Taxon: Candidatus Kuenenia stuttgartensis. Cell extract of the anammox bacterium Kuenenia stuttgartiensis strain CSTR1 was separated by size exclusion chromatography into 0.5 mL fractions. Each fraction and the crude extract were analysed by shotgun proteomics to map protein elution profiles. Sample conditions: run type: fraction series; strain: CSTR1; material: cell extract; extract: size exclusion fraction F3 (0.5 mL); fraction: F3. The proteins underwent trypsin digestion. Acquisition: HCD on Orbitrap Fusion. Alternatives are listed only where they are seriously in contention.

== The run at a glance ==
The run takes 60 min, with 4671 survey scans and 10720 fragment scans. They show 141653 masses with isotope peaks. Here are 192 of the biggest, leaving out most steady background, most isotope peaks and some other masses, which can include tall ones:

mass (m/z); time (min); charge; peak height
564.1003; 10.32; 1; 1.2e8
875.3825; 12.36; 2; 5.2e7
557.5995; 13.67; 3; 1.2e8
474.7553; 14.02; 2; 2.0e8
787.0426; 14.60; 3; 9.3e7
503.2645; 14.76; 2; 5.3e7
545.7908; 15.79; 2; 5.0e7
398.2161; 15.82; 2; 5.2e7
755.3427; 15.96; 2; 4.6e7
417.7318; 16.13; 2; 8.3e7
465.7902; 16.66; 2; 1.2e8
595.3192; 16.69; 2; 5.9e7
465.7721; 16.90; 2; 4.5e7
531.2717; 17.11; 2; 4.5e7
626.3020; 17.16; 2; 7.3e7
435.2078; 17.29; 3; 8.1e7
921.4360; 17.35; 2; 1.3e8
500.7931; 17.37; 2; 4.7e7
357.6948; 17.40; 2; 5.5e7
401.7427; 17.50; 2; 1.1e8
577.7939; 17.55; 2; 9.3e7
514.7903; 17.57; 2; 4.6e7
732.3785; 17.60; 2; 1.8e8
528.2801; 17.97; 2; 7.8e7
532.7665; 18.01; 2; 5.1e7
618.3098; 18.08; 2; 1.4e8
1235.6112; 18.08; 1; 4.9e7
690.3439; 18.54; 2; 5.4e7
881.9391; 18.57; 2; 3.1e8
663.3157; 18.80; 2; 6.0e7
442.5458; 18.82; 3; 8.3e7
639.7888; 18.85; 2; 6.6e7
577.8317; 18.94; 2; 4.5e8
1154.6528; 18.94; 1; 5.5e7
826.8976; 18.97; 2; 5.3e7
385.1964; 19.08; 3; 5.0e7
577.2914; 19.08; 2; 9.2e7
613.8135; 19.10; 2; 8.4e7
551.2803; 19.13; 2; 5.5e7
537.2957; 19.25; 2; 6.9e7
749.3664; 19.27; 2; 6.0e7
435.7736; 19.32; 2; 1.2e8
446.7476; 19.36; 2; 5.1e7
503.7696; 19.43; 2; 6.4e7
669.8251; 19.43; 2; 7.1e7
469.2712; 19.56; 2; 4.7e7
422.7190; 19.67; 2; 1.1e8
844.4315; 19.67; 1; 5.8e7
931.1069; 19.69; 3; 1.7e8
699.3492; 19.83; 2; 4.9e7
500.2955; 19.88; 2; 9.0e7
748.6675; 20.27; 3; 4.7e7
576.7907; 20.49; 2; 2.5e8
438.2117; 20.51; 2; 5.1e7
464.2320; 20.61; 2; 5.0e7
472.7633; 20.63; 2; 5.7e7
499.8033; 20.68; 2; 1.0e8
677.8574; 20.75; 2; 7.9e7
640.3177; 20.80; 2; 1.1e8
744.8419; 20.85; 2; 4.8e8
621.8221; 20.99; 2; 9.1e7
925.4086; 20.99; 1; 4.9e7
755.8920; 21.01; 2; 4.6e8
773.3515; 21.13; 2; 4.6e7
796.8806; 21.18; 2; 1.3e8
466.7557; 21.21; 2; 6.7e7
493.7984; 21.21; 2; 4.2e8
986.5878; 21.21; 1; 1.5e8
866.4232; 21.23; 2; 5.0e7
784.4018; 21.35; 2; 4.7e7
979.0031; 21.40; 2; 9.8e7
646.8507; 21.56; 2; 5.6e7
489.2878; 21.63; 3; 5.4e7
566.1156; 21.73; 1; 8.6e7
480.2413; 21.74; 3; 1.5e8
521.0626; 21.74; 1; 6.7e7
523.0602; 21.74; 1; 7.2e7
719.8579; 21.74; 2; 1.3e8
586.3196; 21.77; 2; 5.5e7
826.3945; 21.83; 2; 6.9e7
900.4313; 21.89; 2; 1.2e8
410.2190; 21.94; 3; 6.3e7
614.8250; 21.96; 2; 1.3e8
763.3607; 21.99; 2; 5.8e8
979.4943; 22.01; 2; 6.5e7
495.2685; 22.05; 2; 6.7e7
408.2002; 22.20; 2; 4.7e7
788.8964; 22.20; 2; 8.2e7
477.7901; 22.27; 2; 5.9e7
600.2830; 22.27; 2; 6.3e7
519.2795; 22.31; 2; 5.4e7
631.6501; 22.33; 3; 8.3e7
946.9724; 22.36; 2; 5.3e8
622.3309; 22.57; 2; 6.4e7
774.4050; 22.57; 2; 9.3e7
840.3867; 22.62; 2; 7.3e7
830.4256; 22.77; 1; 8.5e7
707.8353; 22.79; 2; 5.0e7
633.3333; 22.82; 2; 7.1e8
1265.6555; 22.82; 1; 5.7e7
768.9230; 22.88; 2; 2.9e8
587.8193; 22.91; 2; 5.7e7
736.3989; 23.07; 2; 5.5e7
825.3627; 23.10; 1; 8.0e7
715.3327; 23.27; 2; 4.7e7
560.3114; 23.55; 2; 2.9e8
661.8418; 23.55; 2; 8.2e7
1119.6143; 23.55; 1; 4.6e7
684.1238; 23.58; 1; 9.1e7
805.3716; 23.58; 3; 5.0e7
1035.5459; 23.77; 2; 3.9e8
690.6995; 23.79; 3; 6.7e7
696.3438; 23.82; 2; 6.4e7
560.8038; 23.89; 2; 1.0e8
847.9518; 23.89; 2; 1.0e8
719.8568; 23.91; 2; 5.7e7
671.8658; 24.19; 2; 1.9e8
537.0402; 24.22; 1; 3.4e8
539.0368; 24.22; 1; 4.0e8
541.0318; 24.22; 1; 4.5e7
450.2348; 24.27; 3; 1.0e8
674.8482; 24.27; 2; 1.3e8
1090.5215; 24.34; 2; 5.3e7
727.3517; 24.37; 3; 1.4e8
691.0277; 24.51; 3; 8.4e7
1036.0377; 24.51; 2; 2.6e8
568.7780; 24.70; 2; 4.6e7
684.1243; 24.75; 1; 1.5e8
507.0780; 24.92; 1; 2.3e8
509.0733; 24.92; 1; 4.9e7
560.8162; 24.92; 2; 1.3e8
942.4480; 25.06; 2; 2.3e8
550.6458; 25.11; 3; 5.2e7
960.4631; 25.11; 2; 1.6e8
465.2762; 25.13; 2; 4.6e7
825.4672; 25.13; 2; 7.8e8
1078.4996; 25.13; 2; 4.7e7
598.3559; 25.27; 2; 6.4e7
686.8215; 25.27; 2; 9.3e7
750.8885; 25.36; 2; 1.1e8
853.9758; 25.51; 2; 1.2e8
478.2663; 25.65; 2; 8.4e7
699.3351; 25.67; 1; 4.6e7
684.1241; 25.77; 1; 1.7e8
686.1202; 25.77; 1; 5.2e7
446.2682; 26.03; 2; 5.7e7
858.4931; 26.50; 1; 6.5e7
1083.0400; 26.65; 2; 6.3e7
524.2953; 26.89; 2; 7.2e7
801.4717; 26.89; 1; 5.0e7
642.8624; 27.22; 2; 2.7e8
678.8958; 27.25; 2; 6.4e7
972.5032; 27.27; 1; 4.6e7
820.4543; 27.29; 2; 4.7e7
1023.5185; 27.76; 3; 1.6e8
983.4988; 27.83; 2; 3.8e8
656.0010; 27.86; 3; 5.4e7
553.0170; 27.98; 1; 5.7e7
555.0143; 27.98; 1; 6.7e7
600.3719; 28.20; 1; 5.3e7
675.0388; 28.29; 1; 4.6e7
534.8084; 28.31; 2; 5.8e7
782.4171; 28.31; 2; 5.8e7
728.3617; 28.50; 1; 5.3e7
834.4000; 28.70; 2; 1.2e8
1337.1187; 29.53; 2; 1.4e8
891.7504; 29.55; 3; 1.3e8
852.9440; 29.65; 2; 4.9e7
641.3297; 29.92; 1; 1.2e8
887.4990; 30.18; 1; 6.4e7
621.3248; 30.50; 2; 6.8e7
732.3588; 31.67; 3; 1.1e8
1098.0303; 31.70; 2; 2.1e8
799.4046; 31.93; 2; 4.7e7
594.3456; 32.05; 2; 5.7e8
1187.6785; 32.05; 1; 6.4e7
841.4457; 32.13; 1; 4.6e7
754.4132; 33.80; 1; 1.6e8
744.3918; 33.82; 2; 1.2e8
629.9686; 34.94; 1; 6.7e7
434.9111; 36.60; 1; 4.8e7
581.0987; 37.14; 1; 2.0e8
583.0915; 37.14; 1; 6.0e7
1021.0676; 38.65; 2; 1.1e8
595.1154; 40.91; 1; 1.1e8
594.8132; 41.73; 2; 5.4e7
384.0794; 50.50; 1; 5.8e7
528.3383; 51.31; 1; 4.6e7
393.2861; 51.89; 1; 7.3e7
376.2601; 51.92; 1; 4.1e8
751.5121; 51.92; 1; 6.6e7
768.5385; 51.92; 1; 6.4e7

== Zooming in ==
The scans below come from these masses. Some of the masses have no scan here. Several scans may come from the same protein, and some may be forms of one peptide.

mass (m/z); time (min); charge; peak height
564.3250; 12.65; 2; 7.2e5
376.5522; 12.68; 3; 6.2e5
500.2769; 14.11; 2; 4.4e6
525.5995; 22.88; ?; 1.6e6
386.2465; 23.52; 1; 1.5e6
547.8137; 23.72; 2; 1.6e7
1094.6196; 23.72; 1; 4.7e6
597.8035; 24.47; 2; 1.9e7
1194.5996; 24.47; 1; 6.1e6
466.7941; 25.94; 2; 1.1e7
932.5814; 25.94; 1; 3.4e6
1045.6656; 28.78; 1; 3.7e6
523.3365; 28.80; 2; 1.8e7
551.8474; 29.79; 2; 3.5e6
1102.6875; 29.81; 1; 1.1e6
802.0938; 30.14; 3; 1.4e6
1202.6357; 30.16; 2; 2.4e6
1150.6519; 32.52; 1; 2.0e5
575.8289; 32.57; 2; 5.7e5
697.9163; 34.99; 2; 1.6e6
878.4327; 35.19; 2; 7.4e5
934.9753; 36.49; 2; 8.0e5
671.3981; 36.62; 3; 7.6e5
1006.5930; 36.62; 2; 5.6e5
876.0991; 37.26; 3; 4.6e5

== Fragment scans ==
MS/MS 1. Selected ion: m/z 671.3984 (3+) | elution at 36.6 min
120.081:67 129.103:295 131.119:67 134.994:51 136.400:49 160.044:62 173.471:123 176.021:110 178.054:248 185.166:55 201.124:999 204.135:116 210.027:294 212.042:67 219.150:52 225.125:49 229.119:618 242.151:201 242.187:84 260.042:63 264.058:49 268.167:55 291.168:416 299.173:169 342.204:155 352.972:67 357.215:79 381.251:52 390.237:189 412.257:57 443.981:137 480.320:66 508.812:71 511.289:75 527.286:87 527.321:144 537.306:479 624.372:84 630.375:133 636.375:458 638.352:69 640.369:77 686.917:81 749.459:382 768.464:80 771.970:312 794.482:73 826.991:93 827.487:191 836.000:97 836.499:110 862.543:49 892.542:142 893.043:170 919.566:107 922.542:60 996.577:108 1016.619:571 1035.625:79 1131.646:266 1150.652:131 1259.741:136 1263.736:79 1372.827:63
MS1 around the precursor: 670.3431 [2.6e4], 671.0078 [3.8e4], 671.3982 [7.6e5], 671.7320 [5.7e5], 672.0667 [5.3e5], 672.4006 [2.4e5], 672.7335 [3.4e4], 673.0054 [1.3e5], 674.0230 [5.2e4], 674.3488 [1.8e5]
Putative peptide: DILQGIIKDPGLLVFVSGK
Posterior probability: 0.99
Peaks accounted for:
201.124: a2
229.119: b2
1016.619: y10
537.306: y5
636.375: y6
291.168: y3
749.459: y7
771.970: y15++
129.103: y1-H2O
1131.646: y11
242.151: internal LQ
827.487: y16-NH3++
390.237: y4
893.043: y17++ isotope
299.173: internal LQG
342.204: b3
892.542: y17++
1259.741: y12
630.375: y12++
1150.652: b11
204.135: y2
836.499: y16++ isotope
996.577: b9
919.566: y9
836.000: y16++
826.991: y16-H2O++
527.286: b5
242.187: internal IK
686.917: y13++
1263.736: b12
357.215: internal IKD
640.369: b6
508.812: y10++
120.081: imm. F
480.320: internal PGLLV
1372.827: y13
412.257: internal ILQG
268.167: internal PGL
381.251: internal PGLL
862.543: y8

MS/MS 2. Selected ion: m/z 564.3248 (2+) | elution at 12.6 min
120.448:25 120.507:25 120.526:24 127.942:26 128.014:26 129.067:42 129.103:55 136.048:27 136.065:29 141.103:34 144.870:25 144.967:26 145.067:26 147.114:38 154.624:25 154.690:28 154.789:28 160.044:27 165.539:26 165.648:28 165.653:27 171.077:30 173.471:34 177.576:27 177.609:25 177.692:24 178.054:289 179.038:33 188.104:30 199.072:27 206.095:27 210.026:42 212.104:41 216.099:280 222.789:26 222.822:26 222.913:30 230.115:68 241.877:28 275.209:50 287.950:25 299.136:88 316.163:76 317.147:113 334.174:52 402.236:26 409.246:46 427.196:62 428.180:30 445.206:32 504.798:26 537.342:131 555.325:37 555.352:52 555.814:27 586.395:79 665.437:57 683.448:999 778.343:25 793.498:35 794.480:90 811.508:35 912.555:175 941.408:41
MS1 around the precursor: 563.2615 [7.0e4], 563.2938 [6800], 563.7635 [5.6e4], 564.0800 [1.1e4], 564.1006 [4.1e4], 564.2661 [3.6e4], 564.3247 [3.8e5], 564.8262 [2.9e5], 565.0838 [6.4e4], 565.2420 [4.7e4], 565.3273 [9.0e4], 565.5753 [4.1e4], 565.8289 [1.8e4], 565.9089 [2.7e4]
Putative peptide: TNTQPPTIKK
Posterior probability: 0.99
Peaks accounted for:
683.448: y6
216.099: b2
912.555: y8
537.342: internal PPTIK
317.147: b3
794.480: y7-NH3
299.136: b3-H2O
586.395: y5
230.115: internal TQ
427.196: b4-H2O
665.437: y6-H2O
129.103: y1-H2O
275.209: y2
409.246: internal PPTI
212.104: internal TQ-H2O
147.114: y1
555.325: precursor-H2O++
811.508: y7
793.498: y7-H2O
445.206: b4
188.104: a2
428.180: b4-NH3
555.814: precursor-NH3++
199.072: b2-NH3
504.798: y9-H2O++

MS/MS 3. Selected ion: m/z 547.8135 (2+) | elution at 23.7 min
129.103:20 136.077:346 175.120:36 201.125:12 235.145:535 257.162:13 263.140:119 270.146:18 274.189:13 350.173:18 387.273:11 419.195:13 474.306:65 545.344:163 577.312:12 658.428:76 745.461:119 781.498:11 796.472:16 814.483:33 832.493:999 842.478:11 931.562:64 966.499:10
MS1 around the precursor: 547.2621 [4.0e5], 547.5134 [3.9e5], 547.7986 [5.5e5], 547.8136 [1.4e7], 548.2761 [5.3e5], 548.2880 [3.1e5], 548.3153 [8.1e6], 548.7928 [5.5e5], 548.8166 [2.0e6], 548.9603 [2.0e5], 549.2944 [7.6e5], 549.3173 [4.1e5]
Putative peptide: YVSSLASIVR
Posterior probability: 0.99
Peaks accounted for:
832.493: y8
235.145: a2
136.077: imm. Y
545.344: y5
263.140: b2
745.461: y7
658.428: y6
474.306: y4
931.562: y9
175.120: y1
814.483: y8-H2O
350.173: b3
257.162: y2-NH3
274.189: y2
419.195: b4-H2O
201.125: internal SL
387.273: y3

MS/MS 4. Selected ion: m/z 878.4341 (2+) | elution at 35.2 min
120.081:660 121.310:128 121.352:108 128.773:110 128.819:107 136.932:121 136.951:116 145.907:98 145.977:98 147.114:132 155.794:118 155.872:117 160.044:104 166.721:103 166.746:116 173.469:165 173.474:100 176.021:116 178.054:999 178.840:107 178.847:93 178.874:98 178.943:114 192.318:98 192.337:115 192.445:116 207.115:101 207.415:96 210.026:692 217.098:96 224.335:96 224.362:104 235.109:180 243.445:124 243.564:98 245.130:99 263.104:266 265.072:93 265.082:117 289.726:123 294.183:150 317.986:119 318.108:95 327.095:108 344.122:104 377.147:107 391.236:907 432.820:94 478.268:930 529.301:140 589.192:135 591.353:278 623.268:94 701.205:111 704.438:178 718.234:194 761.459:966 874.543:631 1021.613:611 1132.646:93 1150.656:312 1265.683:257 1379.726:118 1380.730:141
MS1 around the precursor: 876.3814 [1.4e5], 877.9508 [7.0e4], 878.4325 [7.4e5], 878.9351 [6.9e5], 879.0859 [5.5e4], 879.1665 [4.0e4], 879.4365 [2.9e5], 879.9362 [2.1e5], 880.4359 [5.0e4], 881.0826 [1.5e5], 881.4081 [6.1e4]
Putative peptide: FDNNDEFLGLISPFK
Posterior probability: 0.99
Peaks accounted for:
761.459: y7
478.268: y4
391.236: y3
120.081: imm. F
874.543: y8
1021.613: y9
1150.656: y10
591.353: y5
263.104: b2
1265.683: y11
718.234: b6-NH3
235.109: a2
704.438: y6
294.183: y2
1380.730: y12 isotope
589.192: b5-NH3
147.114: y1
1379.726: y12
377.147: b3
344.122: internal DNN
245.130: internal PF
1132.646: y10-H2O

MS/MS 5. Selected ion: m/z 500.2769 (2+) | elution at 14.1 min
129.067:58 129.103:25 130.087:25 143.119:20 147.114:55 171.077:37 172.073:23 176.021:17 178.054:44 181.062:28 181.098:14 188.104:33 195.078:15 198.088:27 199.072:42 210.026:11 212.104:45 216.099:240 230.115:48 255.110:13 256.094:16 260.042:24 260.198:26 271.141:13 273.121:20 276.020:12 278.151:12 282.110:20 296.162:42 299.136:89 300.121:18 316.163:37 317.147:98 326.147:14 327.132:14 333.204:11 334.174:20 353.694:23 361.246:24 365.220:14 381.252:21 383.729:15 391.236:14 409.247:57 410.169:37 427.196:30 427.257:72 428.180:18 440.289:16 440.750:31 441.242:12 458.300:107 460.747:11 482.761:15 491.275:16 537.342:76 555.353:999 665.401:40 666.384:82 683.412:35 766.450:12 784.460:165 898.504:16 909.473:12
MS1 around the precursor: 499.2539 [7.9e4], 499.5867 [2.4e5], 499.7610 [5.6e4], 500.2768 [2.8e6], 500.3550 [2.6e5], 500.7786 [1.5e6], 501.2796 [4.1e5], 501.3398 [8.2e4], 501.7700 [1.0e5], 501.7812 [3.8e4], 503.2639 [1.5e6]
Compared with scan 2, this peptide measures about 128.10 Da lighter. Recurring here: that scan's b2, b3 and y1. Moved by the same mass: scan 2's y5 to 458.300 (y4 here), y6 to 555.353 (y5 here), y7 to 683.412 (y6 here), y8 to 784.460 (y7 here).
Putative peptide: TNTQPPTIK
Posterior probability: 0.99
Peaks accounted for:
555.353: y5
216.099: b2
784.460: y7
458.300: y4
317.147: b3
299.136: b3-H2O
666.384: y6-NH3
537.342: y5-H2O
409.247: internal PPTI
147.114: y1
230.115: internal TQ
212.104: internal TQ-H2O
296.162: internal PPT
199.072: b2-NH3
665.401: y6-H2O
683.412: y6
188.104: a2
440.750: y8-H2O++
427.196: b4-H2O
198.088: b2-H2O
260.198: y2
130.087: y1-NH3
129.103: y1-H2O
361.246: y3
300.121: b3-NH3
428.180: b4-NH3
898.504: y8
491.275: precursor-H2O++
440.289: y4-H2O
383.729: y7-H2O++
766.450: y7-H2O
441.242: y8-NH3++
278.151: internal PPT-H2O
333.204: y6-H2O++

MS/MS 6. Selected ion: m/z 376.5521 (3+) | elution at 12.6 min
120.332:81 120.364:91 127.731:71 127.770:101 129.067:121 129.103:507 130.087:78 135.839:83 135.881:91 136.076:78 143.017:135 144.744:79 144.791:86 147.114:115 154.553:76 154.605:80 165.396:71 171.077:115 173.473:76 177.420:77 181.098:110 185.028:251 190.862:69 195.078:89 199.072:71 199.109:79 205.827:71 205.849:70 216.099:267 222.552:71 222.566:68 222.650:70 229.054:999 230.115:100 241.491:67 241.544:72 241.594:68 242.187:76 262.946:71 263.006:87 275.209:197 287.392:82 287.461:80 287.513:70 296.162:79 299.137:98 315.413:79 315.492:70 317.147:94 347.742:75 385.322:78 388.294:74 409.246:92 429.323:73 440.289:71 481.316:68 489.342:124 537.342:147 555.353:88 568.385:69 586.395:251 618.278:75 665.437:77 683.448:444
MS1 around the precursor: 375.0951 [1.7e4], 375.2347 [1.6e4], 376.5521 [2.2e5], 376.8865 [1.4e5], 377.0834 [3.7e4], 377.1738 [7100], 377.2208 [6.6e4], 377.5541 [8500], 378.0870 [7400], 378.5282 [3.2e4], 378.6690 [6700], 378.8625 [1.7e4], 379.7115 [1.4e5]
Same neutral mass as scan 2, at another charge and at about the same time. The peaks in common include that scan's b2, b3, y1, y2, y5 and y6.
Putative peptide: TNTQPPTIKK
Posterior probability: 0.99
Peaks accounted for:
129.103: y1-H2O
683.448: y6
216.099: b2
586.395: y5
275.209: y2
537.342: internal PPTIK
489.342: y4
147.114: y1
299.137: b3-H2O
317.147: b3
409.246: internal PPTI
296.162: internal PPT
130.087: y1-NH3
665.437: y6-H2O
388.294: y3
199.072: b2-NH3
440.289: internal PTIK
568.385: y5-H2O

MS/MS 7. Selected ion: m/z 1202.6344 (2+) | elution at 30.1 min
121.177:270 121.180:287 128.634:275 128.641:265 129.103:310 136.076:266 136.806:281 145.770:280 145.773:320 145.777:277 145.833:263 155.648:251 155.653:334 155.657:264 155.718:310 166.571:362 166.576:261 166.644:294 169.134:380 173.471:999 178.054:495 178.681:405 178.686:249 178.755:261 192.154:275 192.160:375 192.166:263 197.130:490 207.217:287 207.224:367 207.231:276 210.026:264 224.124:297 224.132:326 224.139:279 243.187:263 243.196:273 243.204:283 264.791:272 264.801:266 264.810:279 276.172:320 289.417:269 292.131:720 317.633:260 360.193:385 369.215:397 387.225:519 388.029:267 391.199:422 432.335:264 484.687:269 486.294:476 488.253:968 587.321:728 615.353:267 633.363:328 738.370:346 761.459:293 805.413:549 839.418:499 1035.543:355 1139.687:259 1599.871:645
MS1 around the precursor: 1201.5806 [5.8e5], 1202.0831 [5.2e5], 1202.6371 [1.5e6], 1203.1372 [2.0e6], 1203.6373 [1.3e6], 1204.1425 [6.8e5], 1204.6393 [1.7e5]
Putative peptide: VSSIVFKPPAITEETPVYQVAE
Posterior probability: 0.90
Peaks accounted for:
1599.871: b15
805.413: y7
387.225: b4
486.294: b5
369.215: b4-H2O
1035.543: b19-NH3++
633.363: b6
761.459: b7
615.353: b6-H2O
136.076: imm. Y
1139.687: b11

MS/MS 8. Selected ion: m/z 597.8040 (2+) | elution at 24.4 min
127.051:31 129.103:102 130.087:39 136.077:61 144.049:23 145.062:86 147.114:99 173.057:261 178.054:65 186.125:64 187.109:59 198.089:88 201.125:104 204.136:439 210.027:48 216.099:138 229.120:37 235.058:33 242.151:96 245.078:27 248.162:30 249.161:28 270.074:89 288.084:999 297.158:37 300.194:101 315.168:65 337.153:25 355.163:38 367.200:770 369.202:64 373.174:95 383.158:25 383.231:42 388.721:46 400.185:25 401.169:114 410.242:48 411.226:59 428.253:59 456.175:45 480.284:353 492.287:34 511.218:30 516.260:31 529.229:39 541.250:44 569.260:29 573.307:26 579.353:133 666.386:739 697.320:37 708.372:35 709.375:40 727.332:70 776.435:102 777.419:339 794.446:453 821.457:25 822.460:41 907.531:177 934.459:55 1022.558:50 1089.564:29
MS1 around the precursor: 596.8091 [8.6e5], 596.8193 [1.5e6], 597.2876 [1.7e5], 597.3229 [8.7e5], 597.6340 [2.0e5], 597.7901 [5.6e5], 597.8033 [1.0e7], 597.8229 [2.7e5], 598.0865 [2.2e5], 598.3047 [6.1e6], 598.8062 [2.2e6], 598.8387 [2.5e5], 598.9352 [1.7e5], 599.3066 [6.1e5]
Putative peptide: DGDLQSVIYGK
Posterior probability: 0.99
Peaks accounted for:
288.084: b3
367.200: y3
666.386: y6
794.446: y7
204.136: y2
480.284: y4
777.419: y7-NH3
173.057: b2
907.531: y8
216.099: internal QS
579.353: y5
401.169: b4
201.125: internal DL-CO
776.435: y7-H2O
129.103: y1-H2O
300.194: internal SVI
147.114: y1
242.151: internal LQ
373.174: a4
270.074: b3-H2O
198.089: internal QS-H2O
145.062: a2
315.168: internal QSV
186.125: y2-H2O
136.077: imm. Y
428.253: internal LQSV
187.109: y2-NH3
1022.558: y9
388.721: y7-H2O++
529.229: b5
130.087: y1-NH3
229.120: internal DL
297.158: internal QSV-H2O
697.320: b7-H2O
511.218: b5-H2O
383.158: b4-H2O

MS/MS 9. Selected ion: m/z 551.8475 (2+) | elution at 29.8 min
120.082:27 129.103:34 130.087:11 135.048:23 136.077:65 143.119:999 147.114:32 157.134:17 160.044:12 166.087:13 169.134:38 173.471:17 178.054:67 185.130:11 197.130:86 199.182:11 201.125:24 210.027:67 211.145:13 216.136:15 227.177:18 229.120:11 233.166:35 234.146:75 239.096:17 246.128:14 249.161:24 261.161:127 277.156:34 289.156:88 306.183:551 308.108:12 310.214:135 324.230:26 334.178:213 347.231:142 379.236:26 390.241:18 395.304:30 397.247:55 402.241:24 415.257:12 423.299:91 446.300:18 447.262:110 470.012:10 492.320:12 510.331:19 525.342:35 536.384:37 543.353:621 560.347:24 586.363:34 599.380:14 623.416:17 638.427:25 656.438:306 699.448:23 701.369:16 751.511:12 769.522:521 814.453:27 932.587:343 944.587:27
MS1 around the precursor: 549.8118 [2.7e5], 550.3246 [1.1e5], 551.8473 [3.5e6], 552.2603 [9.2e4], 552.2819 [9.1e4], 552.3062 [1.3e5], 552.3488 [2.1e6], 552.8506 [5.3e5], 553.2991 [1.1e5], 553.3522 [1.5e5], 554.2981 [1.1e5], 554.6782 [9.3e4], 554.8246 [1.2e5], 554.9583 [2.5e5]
Putative peptide: [+57.0215]-IYILPVLSK
Posterior probability: 0.85
Peaks accounted for:
143.119: a1
543.353: y5
306.183: a2
769.522: y7
932.587: y8
656.438: y6
334.178: b2
347.231: y3
310.214: internal LPV
447.262: b3
423.299: internal ILPV
197.130: internal PV
234.146: y2
136.077: imm. Y
397.247: internal PVLS
169.134: internal PV-CO
525.342: y5-H2O
129.103: y1-H2O
277.156: internal YI
147.114: y1
324.230: internal ILP
638.427: y6-H2O
249.161: internal YI-CO
560.347: b4
201.125: internal LS
390.241: internal YIL
446.300: y4
227.177: internal IL
216.136: y2-H2O
211.145: internal LP
751.511: y7-H2O
199.182: internal IL-CO
130.087: y1-NH3

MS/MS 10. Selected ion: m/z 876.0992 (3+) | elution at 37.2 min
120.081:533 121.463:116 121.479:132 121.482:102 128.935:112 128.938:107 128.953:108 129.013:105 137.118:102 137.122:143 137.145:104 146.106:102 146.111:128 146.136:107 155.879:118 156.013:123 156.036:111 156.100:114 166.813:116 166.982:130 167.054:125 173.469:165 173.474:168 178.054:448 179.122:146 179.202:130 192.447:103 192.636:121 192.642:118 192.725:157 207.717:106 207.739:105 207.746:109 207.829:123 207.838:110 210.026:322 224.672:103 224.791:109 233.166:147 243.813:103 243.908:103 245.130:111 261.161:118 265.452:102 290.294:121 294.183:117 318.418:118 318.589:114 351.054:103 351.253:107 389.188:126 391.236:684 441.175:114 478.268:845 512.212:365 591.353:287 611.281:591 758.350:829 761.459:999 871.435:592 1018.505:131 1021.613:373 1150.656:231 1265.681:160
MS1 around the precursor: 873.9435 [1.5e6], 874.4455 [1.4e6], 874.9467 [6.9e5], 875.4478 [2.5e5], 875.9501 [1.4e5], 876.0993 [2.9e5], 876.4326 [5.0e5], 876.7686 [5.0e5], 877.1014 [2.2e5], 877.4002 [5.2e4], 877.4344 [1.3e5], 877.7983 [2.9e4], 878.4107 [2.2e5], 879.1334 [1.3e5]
Against scan 4, the neutral mass is about 870.42 Da heavier. Recurring here: that scan's y2, y3, y4, y5, y7, y9, y10 and y11.
Putative peptide: SSHEAVFIFDNNDEFLGLISPFK
Posterior probability: 0.99
Peaks accounted for:
761.459: y7
478.268: y4
758.350: b7
391.236: y3
871.435: b8
611.281: b6
120.081: imm. F
1021.613: y9
512.212: b5
591.353: y5
1150.656: y10
1265.681: y11
233.166: internal FI-CO
1018.505: b9
261.161: internal FI
294.183: y2
441.175: b4
245.130: internal PF

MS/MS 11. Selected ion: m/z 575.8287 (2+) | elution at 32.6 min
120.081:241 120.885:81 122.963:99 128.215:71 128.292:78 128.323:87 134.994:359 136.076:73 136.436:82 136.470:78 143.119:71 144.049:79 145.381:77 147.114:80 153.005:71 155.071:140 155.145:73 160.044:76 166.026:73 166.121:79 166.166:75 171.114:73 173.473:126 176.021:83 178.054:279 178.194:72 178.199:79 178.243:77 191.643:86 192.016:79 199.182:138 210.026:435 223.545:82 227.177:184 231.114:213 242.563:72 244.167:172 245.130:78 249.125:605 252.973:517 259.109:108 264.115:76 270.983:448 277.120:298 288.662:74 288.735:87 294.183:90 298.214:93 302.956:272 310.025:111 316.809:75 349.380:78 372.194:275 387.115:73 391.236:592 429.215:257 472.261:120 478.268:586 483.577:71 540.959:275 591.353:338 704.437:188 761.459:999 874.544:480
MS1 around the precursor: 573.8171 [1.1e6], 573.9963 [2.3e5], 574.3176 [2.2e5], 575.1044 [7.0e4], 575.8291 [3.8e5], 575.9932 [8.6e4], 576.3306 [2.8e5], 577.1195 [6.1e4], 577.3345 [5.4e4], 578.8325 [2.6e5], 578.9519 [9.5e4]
Compared with scan 4, the neutral mass is about 605.21 Da lighter. The peaks in common include scan 4's y1, y2, y3, y4, y5, y6, y7 and y8.
Putative peptide: EFLGLISPFK
Posterior probability: 0.99
Peaks accounted for:
761.459: y7
249.125: a2
391.236: y3
478.268: y4
874.544: y8
591.353: y5
277.120: b2
372.194: b3-H2O
429.215: b4-H2O
120.081: imm. F
704.437: y6
227.177: internal LI
199.182: internal LI-CO
259.109: b2-H2O
294.183: y2
147.114: y1
245.130: internal PF
171.114: internal LG
143.119: internal LG-CO

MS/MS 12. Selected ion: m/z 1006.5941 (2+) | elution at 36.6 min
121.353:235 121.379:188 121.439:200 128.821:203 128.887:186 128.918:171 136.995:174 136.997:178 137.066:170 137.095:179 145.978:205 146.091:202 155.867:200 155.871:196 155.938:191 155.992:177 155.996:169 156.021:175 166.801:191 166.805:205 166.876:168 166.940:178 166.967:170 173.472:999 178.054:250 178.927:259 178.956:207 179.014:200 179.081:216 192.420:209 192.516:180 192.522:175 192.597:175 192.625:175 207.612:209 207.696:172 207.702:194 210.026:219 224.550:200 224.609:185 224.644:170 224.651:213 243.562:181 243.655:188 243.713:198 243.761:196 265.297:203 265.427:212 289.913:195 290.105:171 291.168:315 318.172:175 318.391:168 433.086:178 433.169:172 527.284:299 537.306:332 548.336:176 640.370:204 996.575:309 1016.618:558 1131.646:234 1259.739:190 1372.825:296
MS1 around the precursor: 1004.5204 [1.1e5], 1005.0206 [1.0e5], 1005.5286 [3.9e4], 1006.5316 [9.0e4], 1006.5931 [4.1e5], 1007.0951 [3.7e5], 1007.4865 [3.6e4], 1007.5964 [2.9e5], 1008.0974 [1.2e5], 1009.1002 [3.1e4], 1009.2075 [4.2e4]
The same neutral mass as scan 1, in a different charge state and at about the same time. Shared peaks include that scan's b6, b9, y3, y5, y10, y11, y12 and y13.
Putative peptide: DILQGIIKDPGLLVFVSGK
Posterior probability: 0.90
Peaks accounted for:
1016.618: y10
537.306: y5
291.168: y3
996.575: b9
527.284: b5
1372.825: y13
1131.646: y11
640.370: b6
1259.739: y12

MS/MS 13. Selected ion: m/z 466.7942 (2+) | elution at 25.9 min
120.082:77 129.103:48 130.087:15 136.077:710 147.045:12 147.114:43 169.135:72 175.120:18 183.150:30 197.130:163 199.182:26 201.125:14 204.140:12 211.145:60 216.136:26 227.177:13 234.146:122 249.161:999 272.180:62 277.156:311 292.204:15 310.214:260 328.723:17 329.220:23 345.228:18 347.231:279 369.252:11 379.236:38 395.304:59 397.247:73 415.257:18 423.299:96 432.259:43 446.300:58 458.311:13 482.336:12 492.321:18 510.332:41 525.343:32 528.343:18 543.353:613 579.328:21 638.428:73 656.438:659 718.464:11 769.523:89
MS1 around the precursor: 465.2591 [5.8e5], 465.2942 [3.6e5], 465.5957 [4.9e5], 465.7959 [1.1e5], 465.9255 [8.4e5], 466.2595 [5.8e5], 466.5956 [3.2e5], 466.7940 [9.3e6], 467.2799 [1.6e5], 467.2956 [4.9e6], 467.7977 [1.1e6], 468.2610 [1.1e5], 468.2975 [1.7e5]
Compared with scan 9, this peptide measures about 170.11 Da lighter. Shared peaks include that scan's y1, y2, y3, y4, y5, y6 and y7. Moved by the same mass: that scan's b3 to 277.156 (b2 here).
Putative peptide: YILPVLSK
Posterior probability: 0.99
Peaks accounted for:
249.161: a2
136.077: imm. Y
656.438: y6
543.353: y5
277.156: b2
347.231: y3
310.214: internal LPV
197.130: internal PV
234.146: y2
423.299: internal ILPV
769.523: y7
638.428: y6-H2O
397.247: internal PVLS
169.135: internal PV-CO
272.180: y5++
211.145: internal LP
446.300: y4
129.103: y1-H2O
147.114: y1
525.343: y5-H2O
183.150: internal LP-CO
216.136: y2-H2O
199.182: internal IL-CO
329.220: y3-H2O
328.723: y6++
130.087: y1-NH3
201.125: internal LS
227.177: internal IL

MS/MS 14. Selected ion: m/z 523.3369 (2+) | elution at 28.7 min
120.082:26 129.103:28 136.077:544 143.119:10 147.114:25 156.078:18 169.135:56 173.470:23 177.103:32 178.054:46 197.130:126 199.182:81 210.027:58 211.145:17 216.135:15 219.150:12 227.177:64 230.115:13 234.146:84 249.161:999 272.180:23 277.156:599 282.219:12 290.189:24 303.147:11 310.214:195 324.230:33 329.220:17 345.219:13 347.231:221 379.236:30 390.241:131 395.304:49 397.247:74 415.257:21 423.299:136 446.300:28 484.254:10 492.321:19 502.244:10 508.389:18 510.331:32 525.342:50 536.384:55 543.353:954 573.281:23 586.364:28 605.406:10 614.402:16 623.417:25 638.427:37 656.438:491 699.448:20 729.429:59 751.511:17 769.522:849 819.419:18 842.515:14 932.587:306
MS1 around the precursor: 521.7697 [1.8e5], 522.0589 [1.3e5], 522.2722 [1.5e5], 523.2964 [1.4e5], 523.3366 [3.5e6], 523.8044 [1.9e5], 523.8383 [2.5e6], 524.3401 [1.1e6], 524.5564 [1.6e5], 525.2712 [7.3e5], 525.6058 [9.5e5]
Relative to scan 9, this peptide measures about 57.02 Da lighter. Recurring here: that scan's y1, y2, y3, y4, y5, y6, y7 and y8. Shifted by that mass: scan 9's b2 to 277.156, b3 to 390.241.
Putative peptide: IYILPVLSK
Posterior probability: 0.99
Peaks accounted for:
249.161: a2
543.353: y5
769.522: y7
277.156: b2
136.077: imm. Y
656.438: y6
932.587: y8
347.231: y3
310.214: internal LPV
423.299: internal ILPV
390.241: b3
197.130: internal PV
234.146: y2
199.182: internal IL-CO
397.247: internal PVLS
227.177: internal IL
169.135: internal PV-CO
525.342: y5-H2O
638.427: y6-H2O
324.230: internal ILP
129.103: y1-H2O
446.300: y4
147.114: y1
272.180: y5++
699.448: b6
211.145: internal LP
751.511: y7-H2O
329.220: y3-H2O
216.135: y2-H2O

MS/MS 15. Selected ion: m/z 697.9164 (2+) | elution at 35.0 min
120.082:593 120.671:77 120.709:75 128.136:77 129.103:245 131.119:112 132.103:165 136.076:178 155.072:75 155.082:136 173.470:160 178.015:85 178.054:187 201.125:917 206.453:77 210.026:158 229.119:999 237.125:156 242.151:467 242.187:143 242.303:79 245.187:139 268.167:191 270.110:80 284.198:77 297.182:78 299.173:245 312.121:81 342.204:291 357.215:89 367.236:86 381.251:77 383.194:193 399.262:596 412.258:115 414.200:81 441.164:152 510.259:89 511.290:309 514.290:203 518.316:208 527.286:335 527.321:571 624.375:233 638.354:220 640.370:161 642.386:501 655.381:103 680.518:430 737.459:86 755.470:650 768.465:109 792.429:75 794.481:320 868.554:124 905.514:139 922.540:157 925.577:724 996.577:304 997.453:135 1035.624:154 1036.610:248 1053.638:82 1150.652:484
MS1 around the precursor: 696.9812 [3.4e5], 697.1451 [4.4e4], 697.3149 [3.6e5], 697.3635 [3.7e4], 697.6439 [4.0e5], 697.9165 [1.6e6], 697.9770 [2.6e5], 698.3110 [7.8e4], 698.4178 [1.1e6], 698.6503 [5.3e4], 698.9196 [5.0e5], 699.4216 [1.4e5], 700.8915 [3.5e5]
Relative to scan 1, this peptide measures about 617.36 Da lighter. Recurring here: that scan's b2, b3, b5, b6, b9 and b11. Moved by the same mass: scan 1's y7 to 132.103 (y1 here), y8 to 245.187 (y2 here), y10 to 399.262 (y4 here), y11 to 514.290 (y5 here), y12 to 642.386 (y6 here).
Putative peptide: DILQGIIKDPGLL
Posterior probability: 0.99
Peaks accounted for:
229.119: b2
201.125: a2
925.577: y9
755.470: y7
399.262: y4
527.321: y10++
642.386: y6
1150.652: b11
242.151: internal LQ
527.286: b5
996.577: b9
342.204: b3
1036.610: y10-NH3
299.173: internal LQG
624.375: y6-H2O
518.316: y10-H2O++
514.290: y5
383.194: internal DPGL
268.167: internal PGL
132.103: y1
640.370: b6
1035.624: y10-H2O
242.187: internal IK
245.187: y2
155.082: internal PG
868.554: y8
412.258: internal ILQG
510.259: b5-NH3
357.215: internal IKD
737.459: y7-H2O
1053.638: y10
270.110: internal DPG
284.198: y3-H2O
381.251: y4-H2O

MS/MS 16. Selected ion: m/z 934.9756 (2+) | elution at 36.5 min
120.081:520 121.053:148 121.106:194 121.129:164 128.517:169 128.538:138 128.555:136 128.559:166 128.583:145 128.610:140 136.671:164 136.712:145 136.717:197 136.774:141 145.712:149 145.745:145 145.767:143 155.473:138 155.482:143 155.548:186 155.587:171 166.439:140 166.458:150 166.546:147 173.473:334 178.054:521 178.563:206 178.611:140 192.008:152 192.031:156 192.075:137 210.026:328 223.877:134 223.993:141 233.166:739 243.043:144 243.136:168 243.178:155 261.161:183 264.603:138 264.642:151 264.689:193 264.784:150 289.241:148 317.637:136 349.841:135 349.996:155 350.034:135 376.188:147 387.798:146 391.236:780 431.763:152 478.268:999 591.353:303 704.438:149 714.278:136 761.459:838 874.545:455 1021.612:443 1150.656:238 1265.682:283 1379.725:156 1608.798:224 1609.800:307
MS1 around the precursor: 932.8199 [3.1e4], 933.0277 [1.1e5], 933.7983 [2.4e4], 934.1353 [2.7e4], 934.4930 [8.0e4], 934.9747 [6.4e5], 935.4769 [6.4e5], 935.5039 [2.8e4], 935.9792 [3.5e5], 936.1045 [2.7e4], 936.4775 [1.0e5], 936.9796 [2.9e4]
Against scan 4, this peptide measures about 113.08 Da heavier. Recurring here: that scan's y5, y6, y7, y8, y9, y10, y11 and y12. Shifted by that mass: scan 4's b2 to 376.188 (b3 here).
Putative peptide: IFDNNDEFLGLISPFK
Posterior probability: 0.99
Peaks accounted for:
478.268: y4
761.459: y7
391.236: y3
233.166: a2
120.081: imm. F
874.545: y8
1021.612: y9
1609.800: y14 isotope
591.353: y5
1265.682: y11
1150.656: y10
1608.798: y14
261.161: b2
1379.725: y12
704.438: y6
376.188: b3

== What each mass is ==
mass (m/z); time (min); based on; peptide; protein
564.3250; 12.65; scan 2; TNTQPPTIKK; CBS domain-containing protein (Q1Q3V8)
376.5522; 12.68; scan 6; TNTQPPTIKK; CBS domain-containing protein (Q1Q3V8)
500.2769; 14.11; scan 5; TNTQPPTIK; CBS domain-containing protein (Q1Q3V8)
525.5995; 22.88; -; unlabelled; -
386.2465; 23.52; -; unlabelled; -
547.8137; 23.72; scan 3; YVSSLASIVR; CBS domain-containing protein (Q1Q3V8)
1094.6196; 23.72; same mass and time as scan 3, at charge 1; YVSSLASIVR; CBS domain-containing protein (Q1Q3V8)
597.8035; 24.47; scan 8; DGDLQSVIYGK; CBS domain-containing protein (Q1Q3V8)
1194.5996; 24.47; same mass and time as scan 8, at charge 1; DGDLQSVIYGK; CBS domain-containing protein (Q1Q3V8)
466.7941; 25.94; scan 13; YILPVLSK; CBS domain-containing protein (Q1Q3V8)
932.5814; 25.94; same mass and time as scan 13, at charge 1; YILPVLSK; CBS domain-containing protein (Q1Q3V8)
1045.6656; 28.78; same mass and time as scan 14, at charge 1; IYILPVLSK; CBS domain-containing protein (Q1Q3V8)
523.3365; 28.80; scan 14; IYILPVLSK; CBS domain-containing protein (Q1Q3V8)
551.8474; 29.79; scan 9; [+57.0215]-IYILPVLSK; CBS domain-containing protein (Q1Q3V8)
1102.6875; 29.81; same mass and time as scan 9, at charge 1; [+57.0215]-IYILPVLSK; CBS domain-containing protein (Q1Q3V8)
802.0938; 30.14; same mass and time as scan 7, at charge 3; VSSIVFKPPAITEETPVYQVAE; CBS domain-containing protein (Q1Q3V8)
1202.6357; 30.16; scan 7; VSSIVFKPPAITEETPVYQVAE; CBS domain-containing protein (Q1Q3V8)
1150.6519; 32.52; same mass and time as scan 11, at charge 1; EFLGLISPFK; CBS domain-containing protein (Q1Q3V8)
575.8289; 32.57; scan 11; EFLGLISPFK; CBS domain-containing protein (Q1Q3V8)
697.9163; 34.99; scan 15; DILQGIIKDPGLL; CBS domain-containing protein (Q1Q3V8)
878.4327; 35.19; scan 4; FDNNDEFLGLISPFK; CBS domain-containing protein (Q1Q3V8)
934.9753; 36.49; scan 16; IFDNNDEFLGLISPFK; CBS domain-containing protein (Q1Q3V8)
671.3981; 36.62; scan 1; DILQGIIKDPGLLVFVSGK; CBS domain-containing protein (Q1Q3V8)
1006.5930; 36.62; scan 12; DILQGIIKDPGLLVFVSGK; CBS domain-containing protein (Q1Q3V8)
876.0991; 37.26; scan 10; SSHEAVFIFDNNDEFLGLISPFK; CBS domain-containing protein (Q1Q3V8)

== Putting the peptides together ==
- Scans 1, 2, 3, 4, 5, 6, 7, 8, 9, 10, 11, 12, 13, 14, 15 and 16: 13 peptides of CBS domain-containing protein (kuste3937, Q1Q3V8, Kuenenia stuttgartiensis). These scans cover residues 4-23, 39-61, 74-95 and 102-140 of its 396 residues.